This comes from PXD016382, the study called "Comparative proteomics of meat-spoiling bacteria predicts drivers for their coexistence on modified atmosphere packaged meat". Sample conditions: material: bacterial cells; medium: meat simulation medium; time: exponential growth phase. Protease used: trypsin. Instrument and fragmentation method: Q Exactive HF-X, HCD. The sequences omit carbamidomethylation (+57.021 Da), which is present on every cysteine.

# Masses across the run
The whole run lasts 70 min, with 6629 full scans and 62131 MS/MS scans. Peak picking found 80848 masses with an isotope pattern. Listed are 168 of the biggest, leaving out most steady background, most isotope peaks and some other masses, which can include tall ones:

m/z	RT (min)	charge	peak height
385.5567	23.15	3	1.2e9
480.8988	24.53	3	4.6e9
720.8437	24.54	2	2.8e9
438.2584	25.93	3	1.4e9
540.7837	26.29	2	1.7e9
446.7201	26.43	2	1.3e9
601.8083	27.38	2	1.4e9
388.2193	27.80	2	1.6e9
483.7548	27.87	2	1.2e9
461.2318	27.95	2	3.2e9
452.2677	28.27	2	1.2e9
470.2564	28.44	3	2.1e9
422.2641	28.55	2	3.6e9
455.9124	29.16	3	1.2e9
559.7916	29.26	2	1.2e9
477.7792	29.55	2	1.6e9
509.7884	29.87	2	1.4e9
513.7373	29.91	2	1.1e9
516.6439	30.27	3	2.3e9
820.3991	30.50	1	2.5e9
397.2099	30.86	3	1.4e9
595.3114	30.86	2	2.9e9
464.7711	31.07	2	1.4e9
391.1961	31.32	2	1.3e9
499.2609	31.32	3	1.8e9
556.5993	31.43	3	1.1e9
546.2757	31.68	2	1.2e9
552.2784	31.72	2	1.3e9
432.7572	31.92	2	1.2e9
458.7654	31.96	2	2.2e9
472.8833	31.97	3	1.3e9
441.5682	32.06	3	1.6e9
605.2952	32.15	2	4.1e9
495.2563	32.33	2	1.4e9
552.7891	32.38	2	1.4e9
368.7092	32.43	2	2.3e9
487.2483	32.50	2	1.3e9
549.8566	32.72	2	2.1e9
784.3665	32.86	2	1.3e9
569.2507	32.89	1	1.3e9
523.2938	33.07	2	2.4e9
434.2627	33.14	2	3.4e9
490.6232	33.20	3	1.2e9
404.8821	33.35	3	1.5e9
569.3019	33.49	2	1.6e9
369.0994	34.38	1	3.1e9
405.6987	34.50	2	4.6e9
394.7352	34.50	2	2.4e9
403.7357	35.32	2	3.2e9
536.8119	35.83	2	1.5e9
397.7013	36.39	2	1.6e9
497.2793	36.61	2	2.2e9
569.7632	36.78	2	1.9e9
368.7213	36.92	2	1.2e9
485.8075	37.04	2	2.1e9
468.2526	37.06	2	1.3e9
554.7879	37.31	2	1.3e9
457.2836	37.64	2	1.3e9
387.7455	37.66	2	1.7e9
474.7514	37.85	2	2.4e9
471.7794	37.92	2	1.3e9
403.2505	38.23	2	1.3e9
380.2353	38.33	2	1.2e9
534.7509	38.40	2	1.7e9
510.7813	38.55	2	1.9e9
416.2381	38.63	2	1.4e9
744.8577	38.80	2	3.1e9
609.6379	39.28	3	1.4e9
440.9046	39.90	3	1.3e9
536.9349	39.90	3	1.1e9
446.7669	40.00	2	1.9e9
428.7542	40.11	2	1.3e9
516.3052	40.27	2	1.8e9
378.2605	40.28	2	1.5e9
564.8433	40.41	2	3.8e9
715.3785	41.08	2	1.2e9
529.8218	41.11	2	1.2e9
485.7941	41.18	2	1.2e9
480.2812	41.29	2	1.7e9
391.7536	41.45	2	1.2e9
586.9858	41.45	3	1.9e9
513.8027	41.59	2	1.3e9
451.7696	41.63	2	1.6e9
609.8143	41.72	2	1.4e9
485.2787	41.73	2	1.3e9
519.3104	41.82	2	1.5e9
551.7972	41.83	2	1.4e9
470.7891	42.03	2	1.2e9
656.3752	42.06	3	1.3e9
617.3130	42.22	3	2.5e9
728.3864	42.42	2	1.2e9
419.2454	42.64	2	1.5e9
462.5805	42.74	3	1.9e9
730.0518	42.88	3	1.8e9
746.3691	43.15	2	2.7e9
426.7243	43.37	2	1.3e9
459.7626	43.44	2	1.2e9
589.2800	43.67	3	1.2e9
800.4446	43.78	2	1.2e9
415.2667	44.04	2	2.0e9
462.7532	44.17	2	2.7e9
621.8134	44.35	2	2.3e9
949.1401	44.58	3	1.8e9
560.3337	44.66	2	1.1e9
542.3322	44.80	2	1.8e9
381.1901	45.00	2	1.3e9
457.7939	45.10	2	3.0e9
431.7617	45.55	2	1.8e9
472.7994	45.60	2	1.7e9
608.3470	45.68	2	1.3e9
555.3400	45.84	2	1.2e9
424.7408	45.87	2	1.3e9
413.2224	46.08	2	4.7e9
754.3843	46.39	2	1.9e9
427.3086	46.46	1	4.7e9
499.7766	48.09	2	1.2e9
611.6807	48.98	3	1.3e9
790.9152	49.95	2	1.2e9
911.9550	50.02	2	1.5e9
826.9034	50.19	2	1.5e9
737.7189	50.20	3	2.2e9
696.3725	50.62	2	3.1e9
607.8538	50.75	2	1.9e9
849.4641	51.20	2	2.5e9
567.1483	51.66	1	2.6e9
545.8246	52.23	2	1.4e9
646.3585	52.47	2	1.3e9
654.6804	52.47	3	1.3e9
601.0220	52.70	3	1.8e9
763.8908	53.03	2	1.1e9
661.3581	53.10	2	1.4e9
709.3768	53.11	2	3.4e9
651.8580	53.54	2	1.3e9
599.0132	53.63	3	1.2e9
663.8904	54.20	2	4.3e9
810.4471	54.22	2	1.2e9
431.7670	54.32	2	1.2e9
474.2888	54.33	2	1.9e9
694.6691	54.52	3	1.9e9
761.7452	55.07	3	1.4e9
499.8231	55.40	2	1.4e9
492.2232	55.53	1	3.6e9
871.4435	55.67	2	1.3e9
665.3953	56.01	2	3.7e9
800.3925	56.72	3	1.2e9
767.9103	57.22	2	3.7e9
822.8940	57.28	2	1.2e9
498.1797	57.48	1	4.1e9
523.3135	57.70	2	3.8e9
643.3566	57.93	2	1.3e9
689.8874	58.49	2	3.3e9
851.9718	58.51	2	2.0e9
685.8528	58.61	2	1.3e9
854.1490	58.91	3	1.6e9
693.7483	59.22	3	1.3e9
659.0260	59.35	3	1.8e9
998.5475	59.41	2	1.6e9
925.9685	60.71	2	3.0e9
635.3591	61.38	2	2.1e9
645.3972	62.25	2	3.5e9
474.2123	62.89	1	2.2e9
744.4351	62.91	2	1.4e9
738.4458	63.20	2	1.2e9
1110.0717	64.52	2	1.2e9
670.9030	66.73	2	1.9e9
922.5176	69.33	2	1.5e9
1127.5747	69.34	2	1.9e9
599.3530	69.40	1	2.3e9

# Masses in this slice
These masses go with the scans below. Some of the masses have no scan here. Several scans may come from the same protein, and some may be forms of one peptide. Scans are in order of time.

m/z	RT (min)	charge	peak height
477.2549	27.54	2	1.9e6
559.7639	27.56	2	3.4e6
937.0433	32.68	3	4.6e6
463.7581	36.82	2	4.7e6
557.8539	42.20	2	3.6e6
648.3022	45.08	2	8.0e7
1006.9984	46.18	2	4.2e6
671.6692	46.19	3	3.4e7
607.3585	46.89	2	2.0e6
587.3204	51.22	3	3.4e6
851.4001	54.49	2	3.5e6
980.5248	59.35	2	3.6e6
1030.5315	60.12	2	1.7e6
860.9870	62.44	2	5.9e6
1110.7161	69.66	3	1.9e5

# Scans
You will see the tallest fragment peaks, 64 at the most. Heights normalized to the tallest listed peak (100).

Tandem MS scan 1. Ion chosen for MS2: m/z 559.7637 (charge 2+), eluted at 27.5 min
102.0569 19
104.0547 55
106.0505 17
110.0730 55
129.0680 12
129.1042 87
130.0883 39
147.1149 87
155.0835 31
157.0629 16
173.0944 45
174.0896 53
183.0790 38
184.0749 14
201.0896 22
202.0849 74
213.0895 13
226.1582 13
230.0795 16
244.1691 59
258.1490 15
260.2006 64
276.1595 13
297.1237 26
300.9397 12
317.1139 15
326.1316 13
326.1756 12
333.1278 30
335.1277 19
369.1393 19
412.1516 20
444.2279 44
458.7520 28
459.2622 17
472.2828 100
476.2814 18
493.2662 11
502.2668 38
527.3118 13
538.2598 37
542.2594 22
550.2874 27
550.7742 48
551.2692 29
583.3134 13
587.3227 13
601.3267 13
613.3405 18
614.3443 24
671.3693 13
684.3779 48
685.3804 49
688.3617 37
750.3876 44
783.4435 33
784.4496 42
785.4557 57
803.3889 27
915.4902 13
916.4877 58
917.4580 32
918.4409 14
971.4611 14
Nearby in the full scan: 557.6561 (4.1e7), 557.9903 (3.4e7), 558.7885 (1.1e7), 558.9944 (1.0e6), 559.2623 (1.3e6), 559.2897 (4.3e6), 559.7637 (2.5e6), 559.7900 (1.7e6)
Matches:
1) [Carbamyl]-GMHYQTNPK (85%)
2) something unlisted (15%)
Peak labels:
Imm-M: 104.0547
Imm-H: 110.0730
y1-H2O: 129.1042
y1-NH3: 130.0883
y1: 147.1149
y2-H2O: 226.1582
y2: 244.1691
b3: 369.1393
y7²⁺: 444.2279
y4: 459.2622
y5: 587.3227
y6: 750.3876
Probable second peptide in the scan: EANDSEPDIK, 2+, precursor 559.25. Ions: b2 201.0896, y2 260.2006, y4 472.2828, y5 601.3267, y6 688.3617, y7 803.3889

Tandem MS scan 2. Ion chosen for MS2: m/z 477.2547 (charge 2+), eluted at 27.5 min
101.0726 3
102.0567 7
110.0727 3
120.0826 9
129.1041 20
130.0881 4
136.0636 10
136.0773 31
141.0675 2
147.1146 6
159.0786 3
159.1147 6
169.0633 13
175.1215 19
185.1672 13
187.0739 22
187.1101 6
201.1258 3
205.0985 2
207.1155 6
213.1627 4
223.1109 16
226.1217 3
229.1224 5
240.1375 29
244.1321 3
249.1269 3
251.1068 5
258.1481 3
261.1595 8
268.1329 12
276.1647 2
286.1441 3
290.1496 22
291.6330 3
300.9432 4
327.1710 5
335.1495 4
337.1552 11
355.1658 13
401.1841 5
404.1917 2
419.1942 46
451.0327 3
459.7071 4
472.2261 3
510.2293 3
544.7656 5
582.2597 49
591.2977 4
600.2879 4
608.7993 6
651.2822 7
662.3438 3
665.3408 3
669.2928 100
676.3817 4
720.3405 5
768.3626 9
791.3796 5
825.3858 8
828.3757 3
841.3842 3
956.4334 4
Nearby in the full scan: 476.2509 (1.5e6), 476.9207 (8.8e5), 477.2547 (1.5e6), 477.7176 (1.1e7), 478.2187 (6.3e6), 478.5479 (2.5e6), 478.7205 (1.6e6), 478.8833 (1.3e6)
Matches: unidentified

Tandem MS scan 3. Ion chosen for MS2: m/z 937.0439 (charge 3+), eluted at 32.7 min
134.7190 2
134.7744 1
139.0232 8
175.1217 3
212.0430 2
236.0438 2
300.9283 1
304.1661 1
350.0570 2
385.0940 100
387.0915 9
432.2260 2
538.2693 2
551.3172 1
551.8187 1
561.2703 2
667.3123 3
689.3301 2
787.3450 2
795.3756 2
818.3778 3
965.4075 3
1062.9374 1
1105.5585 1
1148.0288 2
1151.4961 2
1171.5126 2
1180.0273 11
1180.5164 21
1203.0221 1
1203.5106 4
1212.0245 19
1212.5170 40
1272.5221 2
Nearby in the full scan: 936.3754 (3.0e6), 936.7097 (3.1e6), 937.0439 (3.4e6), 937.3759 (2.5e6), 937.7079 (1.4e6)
Matches: unassigned

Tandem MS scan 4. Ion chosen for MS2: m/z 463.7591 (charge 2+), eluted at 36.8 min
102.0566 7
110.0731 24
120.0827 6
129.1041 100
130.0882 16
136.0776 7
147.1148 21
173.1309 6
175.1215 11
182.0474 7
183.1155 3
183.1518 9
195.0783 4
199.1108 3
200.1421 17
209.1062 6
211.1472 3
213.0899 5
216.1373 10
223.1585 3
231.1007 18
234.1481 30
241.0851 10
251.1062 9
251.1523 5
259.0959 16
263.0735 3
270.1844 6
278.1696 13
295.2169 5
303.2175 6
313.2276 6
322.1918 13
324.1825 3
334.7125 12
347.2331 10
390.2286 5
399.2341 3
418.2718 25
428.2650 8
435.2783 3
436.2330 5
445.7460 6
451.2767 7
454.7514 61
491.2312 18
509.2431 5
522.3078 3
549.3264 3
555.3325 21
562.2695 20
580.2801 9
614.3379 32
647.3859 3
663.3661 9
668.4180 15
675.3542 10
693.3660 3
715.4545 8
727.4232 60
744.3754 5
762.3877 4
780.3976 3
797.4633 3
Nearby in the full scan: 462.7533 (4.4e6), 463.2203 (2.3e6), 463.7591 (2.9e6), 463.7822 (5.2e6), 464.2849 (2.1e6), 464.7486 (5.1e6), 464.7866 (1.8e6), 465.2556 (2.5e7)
Matches: none found

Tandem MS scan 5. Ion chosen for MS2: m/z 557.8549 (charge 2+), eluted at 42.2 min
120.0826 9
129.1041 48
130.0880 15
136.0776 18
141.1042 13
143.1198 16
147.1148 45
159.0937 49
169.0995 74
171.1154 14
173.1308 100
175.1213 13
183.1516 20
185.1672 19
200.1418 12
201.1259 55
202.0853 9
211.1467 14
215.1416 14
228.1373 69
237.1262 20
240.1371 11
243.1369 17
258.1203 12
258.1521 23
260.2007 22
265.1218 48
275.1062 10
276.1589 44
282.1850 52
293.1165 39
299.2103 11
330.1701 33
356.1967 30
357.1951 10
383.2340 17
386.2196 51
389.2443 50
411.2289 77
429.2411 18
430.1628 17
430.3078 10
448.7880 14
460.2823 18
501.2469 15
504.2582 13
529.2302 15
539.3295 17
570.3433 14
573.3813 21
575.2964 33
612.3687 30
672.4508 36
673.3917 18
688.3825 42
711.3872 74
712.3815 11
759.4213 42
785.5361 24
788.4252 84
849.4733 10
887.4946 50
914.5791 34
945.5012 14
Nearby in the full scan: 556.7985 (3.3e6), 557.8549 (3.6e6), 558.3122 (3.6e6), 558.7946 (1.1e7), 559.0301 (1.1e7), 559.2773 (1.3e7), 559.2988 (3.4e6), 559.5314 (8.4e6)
Matches:
1) SLEIVANLKK (99%)
Peak labels:
y1-H2O: 129.1041
y1-NH3: 130.0880
y1: 147.1148
a2: 173.1308
b2: 201.1259
b3: 330.1701
y8-H2O²⁺: 448.7880
y5: 573.3813
y6: 672.4508
y7: 785.5361
y8: 914.5791
Probable second peptide in the scan: VAWALANQSR, 2+, precursor 558.31. Ions: b2 171.1154, y1 175.1213, b3 357.1951, y4 504.2582, y5 575.2964, y6 688.3825, y7 759.4213, y8 945.5012

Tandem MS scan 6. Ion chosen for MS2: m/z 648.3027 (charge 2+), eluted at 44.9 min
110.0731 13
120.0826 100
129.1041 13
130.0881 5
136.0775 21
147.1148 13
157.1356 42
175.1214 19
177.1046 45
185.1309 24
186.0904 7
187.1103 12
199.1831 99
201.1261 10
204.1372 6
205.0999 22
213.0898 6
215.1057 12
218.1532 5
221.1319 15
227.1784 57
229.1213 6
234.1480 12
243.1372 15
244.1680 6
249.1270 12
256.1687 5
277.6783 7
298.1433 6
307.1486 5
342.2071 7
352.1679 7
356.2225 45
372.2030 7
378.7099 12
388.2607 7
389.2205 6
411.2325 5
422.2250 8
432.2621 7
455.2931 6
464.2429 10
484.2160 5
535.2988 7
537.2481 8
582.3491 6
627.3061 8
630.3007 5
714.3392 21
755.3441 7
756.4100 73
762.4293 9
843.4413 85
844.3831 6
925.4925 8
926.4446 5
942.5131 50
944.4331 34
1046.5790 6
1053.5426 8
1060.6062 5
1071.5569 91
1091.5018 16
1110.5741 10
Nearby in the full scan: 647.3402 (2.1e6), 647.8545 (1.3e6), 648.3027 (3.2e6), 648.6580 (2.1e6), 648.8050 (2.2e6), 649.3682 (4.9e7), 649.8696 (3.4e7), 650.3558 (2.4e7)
Matches:
1) GFFTESYTESK (99%)
Peak labels:
Imm-F: 120.0826
y1-H2O: 129.1041
y1-NH3: 130.0881
Imm-Y: 136.0775
y1: 147.1148
a2: 177.1046
b2: 205.0999
y2: 234.1480
b3: 352.1679
y4: 464.2429
y9-H2O²⁺: 537.2481
y5: 627.3061
y6: 714.3392
y8: 944.4331
y9: 1091.5018
Probable second peptide in the scan: AIANYNIM[Oxidation]GLAK, 2+, precursor 647.86. Ions: b2 185.1309, y2 218.1532, b3 256.1687, y4 388.2607, y5 535.2988, y7 762.4293, y8 925.4925, y10 1110.5741

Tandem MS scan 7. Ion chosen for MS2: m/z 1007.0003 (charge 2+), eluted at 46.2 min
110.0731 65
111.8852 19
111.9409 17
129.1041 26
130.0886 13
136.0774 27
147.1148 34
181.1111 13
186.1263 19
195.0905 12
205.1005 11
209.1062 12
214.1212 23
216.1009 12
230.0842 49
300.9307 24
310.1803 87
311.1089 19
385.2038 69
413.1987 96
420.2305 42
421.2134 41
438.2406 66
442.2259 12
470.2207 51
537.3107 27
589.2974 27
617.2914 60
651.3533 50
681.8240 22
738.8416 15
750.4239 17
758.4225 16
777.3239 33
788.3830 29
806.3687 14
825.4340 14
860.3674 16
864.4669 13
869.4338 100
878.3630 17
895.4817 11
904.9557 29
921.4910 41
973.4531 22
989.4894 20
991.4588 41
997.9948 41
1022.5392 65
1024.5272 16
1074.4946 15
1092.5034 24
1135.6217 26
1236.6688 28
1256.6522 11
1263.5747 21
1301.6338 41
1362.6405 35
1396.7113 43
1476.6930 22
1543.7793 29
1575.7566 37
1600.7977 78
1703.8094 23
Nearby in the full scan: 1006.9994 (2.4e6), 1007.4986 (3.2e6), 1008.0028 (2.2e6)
Matches:
1) GFAHGFCTITGNVNVQYK (99%)
Peak labels:
Imm-H: 110.0731
y1-H2O: 129.1041
y1-NH3: 130.0886
Imm-Y: 136.0774
y1: 147.1148
int(AH-CO): 181.1111
int(NV-CO): 186.1263
int(HG): 195.0905
b2: 205.1005
int(AH): 209.1062
int(NV): 214.1212
y2: 310.1803
a4: 385.2038
b4: 413.1987
y3-H2O: 420.2305
y3-NH3: 421.2134
y3: 438.2406
a5: 442.2259
b5: 470.2207
y4: 537.3107
a6: 589.2974
b6: 617.2914
y5: 651.3533
b13²⁺: 681.8240
b14²⁺: 738.8416
y6: 750.4239
b7: 777.3239
b15²⁺: 788.3830
b8-H2O: 860.3674
y7: 864.4669
y15²⁺: 869.4338
y16²⁺: 904.9557
y8: 921.4910
b9-H2O: 973.4531
b9: 991.4588
parent-H2O²⁺: 997.9948
y9: 1022.5392
b10-H2O: 1074.4946
b10: 1092.5034
y10: 1135.6217
y11: 1236.6688
b12: 1263.5747
b13: 1362.6405
y12: 1396.7113
b14: 1476.6930
y13: 1543.7793
b15: 1575.7566
y14: 1600.7977
b16: 1703.8094

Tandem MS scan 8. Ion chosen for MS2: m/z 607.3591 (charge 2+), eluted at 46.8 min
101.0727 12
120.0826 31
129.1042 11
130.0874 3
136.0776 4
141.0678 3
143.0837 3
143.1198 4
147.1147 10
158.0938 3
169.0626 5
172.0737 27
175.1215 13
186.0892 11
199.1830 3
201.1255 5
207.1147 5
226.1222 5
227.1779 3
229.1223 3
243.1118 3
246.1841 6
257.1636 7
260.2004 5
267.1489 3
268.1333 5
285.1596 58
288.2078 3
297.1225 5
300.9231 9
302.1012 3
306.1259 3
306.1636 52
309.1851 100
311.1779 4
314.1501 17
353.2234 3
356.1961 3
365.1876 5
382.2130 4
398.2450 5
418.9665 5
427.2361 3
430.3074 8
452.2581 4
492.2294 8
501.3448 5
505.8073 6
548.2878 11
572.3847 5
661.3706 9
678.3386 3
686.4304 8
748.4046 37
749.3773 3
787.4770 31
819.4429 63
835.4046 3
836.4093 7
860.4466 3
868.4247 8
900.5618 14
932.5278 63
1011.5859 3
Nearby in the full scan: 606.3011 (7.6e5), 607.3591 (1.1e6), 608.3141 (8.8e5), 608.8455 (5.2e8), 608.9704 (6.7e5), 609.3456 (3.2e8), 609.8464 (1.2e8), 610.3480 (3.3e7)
Matches:
1) ANQLTNAAGLLK (99%)
Peak labels:
Imm-Q: 101.0727
y1-H2O: 129.1042
y1-NH3: 130.0874
y1: 147.1147
a2: 158.0938
b2-NH3: 169.0626
b2: 186.0892
y2: 260.2004
b3-NH3: 297.1225
b3: 314.1501
b4: 427.2361
y4: 430.3074
y5: 501.3448
y10-H2O²⁺: 505.8073
y6: 572.3847
y7: 686.4304
y8: 787.4770
y9: 900.5618

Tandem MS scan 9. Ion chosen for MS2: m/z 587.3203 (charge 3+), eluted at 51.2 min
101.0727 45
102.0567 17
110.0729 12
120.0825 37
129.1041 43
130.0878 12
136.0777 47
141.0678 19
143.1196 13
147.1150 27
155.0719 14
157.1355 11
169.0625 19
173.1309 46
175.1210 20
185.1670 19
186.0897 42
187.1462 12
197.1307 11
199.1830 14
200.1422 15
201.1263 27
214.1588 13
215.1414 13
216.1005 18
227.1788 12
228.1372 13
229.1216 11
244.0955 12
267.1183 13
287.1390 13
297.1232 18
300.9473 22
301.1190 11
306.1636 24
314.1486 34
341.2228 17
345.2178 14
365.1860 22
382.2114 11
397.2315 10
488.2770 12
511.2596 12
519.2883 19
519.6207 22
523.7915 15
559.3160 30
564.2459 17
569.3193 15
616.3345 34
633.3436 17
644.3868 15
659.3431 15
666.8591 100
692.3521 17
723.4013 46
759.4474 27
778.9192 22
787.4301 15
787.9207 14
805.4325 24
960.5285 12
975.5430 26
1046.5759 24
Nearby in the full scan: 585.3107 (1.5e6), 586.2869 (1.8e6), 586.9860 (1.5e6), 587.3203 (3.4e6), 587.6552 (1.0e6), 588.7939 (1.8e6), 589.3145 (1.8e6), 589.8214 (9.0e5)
Matches:
1) ANQLTNAAGLLKEEMR via the M+1 peak (99%)
Peak labels:
Imm-Q: 101.0727
Imm-E: 102.0567
b2-NH3: 169.0625
y1: 175.1210
b2: 186.0897
int(LT-CO): 187.1462
int(LT-H2O): 197.1307
int(LL-CO): 199.1830
int(LT): 215.1414
int(TN): 216.1005
int(LL): 227.1788
int(TNA): 287.1390
b3-NH3: 297.1232
y2: 306.1636
b3: 314.1486
y8²⁺: 488.2770
b5-NH3: 511.2596
y9²⁺: 523.7915
y10²⁺: 559.3160
y4: 564.2459
y11²⁺: 616.3345
y12²⁺: 666.8591
y5: 692.3521
y13²⁺: 723.4013
y14-NH3²⁺: 778.9192
y14²⁺: 787.4301
y6: 805.4325
y8: 975.5430
y9: 1046.5759

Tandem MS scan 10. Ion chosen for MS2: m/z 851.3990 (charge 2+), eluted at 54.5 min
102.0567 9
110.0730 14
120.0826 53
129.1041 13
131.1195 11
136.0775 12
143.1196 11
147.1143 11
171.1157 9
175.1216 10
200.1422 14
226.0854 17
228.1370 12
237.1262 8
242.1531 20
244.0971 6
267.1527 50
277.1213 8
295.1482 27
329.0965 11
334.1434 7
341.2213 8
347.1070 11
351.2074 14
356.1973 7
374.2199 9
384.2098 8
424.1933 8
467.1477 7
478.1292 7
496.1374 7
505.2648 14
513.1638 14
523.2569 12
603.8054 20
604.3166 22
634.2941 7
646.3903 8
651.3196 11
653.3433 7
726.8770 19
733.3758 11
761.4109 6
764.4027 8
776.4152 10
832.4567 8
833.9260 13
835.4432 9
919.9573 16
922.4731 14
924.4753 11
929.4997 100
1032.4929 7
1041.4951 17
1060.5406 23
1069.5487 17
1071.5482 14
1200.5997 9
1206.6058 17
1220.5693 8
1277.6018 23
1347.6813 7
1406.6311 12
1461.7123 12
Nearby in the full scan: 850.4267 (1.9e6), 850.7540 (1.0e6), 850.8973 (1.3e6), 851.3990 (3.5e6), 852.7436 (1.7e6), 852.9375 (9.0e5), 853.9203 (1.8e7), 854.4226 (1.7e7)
Matches:
1) FFEGCMPVEVMAQR via the M+1 peak (99%)
Peak labels:
Imm-E: 102.0567
Imm-F: 120.0826
y1: 175.1216
a2: 267.1527
int(FE): 277.1213
b2: 295.1482
int(EGC-H2O): 329.0965
int(FEG): 334.1434
int(EGC): 347.1070
y3: 374.2199
b3: 424.1933
y4: 505.2648
y6: 733.3758
y8: 929.4997
y9: 1060.5406
y10: 1220.5693
y11: 1277.6018
y12: 1406.6311

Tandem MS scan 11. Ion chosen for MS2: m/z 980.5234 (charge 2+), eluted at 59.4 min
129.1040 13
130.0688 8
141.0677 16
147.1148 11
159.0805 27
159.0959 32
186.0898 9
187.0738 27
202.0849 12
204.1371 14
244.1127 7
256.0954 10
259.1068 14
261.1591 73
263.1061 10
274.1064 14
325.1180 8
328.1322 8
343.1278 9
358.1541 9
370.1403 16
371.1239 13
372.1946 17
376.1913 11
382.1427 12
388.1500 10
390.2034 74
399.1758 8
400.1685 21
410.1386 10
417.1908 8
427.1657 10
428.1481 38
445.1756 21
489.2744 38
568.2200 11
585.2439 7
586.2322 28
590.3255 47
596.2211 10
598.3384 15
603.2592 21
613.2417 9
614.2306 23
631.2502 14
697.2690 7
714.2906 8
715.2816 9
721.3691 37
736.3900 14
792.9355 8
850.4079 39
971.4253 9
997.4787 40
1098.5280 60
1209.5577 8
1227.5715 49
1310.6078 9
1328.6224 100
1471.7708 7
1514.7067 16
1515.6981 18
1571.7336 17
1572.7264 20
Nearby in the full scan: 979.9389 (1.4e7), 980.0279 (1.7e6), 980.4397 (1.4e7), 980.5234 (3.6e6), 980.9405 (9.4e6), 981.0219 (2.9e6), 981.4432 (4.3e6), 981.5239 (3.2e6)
Matches: unknown

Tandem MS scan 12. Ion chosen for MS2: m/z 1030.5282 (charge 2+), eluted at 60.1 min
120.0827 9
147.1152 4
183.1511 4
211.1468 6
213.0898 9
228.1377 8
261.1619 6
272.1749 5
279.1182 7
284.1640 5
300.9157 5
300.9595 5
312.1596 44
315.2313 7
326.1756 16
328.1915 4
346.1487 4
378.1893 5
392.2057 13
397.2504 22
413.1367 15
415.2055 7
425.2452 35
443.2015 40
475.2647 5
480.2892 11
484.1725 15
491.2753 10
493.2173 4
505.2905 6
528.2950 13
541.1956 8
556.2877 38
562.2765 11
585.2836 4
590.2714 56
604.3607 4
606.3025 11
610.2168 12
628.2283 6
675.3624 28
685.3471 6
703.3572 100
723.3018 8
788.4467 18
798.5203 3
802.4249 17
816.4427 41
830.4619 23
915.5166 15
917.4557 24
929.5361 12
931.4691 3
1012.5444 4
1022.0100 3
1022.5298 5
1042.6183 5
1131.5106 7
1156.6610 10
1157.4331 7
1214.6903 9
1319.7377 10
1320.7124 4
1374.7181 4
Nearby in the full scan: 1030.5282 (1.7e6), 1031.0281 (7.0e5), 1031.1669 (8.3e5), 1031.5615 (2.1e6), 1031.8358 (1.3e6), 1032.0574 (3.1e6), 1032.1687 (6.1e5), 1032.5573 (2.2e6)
Matches:
1) [Gln->pyro-Glu]-QDDAAGSLYNLVGFQTHLK (90%)
Peak labels:
Imm-F: 120.0827
y1: 147.1152
b4: 413.1367
b5: 484.1725
b6: 541.1956
b7-H2O: 610.2168
b7: 628.2283
b8-H2O: 723.3018
y7: 830.4619
y8: 929.5361
parent-NH3²⁺: 1022.0100
y9: 1042.6183
b11: 1131.5106
y10: 1156.6610
y11: 1319.7377

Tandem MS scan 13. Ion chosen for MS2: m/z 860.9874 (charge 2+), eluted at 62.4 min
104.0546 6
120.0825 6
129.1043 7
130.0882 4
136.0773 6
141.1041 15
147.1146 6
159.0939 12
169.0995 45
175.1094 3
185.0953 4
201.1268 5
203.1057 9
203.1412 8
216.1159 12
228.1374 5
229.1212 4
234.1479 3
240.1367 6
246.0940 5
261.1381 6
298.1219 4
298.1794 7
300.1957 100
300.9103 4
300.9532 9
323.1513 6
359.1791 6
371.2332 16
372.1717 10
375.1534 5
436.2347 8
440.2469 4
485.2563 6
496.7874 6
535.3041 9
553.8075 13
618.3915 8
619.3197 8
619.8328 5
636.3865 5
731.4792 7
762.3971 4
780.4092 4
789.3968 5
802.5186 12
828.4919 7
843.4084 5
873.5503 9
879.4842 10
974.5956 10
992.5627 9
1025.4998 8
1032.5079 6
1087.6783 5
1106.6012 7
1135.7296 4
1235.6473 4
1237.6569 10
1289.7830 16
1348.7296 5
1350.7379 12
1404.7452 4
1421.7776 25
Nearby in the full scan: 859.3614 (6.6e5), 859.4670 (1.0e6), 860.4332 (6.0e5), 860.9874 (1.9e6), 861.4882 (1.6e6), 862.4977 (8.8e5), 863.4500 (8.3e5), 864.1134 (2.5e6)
Matches:
1) ANHIVSGTVINMLAPAL (99%)
Peak labels:
Imm-M: 104.0546
int(AP-CO): 141.1041
int(AP): 169.0995
int(TV): 201.1268
y2: 203.1412
int(IN): 228.1374
int(APA): 240.1367
int(NM): 246.0940
y3: 300.1957
b3: 323.1513
int(INM): 359.1791
y4: 371.2332
b4: 436.2347
b9²⁺: 440.2469
b10²⁺: 496.7874
b5: 535.3041
b11²⁺: 553.8075
b8-H2O: 762.3971
b8: 780.4092
b9: 879.4842
b10: 992.5627
b11: 1106.6012
b12: 1237.6569
b13: 1350.7379
b14-NH3: 1404.7452
b14: 1421.7776

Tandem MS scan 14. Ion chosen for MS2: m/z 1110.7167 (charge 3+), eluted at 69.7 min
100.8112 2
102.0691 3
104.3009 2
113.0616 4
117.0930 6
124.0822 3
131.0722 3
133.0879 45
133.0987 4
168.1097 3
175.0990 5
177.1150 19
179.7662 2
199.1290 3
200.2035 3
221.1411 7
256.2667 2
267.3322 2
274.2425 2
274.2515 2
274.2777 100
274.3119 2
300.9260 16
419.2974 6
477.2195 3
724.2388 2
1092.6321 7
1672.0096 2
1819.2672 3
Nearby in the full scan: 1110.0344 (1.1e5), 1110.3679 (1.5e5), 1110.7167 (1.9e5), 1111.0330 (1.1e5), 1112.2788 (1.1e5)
Matches: not identified

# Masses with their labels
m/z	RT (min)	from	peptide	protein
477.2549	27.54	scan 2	unknown	-
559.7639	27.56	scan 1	[Carbamyl]-GMHYQTNPK	rfbC
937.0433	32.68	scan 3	unknown	-
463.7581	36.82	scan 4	unknown	-
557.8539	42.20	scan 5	SLEIVANLKK	trmFO
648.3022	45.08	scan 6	GFFTESYTESK	rfbC
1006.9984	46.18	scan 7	GFAHGFCTITGNVNVQYK	rfbC
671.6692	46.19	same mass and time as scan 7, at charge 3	GFAHGFCTITGNVNVQYK	rfbC
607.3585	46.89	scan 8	ANQLTNAAGLLK	trmFO
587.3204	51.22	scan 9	ANQLTNAAGLLKEEMR via the M+1 peak	trmFO
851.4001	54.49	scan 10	FFEGCMPVEVMAQR via the M+1 peak	trmFO
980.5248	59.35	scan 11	unknown	-
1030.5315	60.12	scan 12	[Gln->pyro-Glu]-QDDAAGSLYNLVGFQTHLK	trmFO
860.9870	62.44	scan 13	ANHIVSGTVINMLAPAL	ABC transporter permease (A0AAW9JXE8)
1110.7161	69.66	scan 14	unknown	-

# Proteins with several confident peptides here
- Scans 1, 6 and 7: 3 peptides of dTDP-4-dehydrorhamnose 3,5-epimerase (rfbC, A0AAW9JQP2). These scans cover residues 24-34, 60-68 and 116-133 of its 186 residues.
- Scans 5, 8, 9, 10 and 12: 5 peptides of Methylenetetrahydrofolate--tRNA-(uracil-5-)-methyltransferase TrmFO (trmFO, A0AAW9K9R8). These scans cover residues 60-75, 223-236, 268-286 and 425-434 of its 439 residues.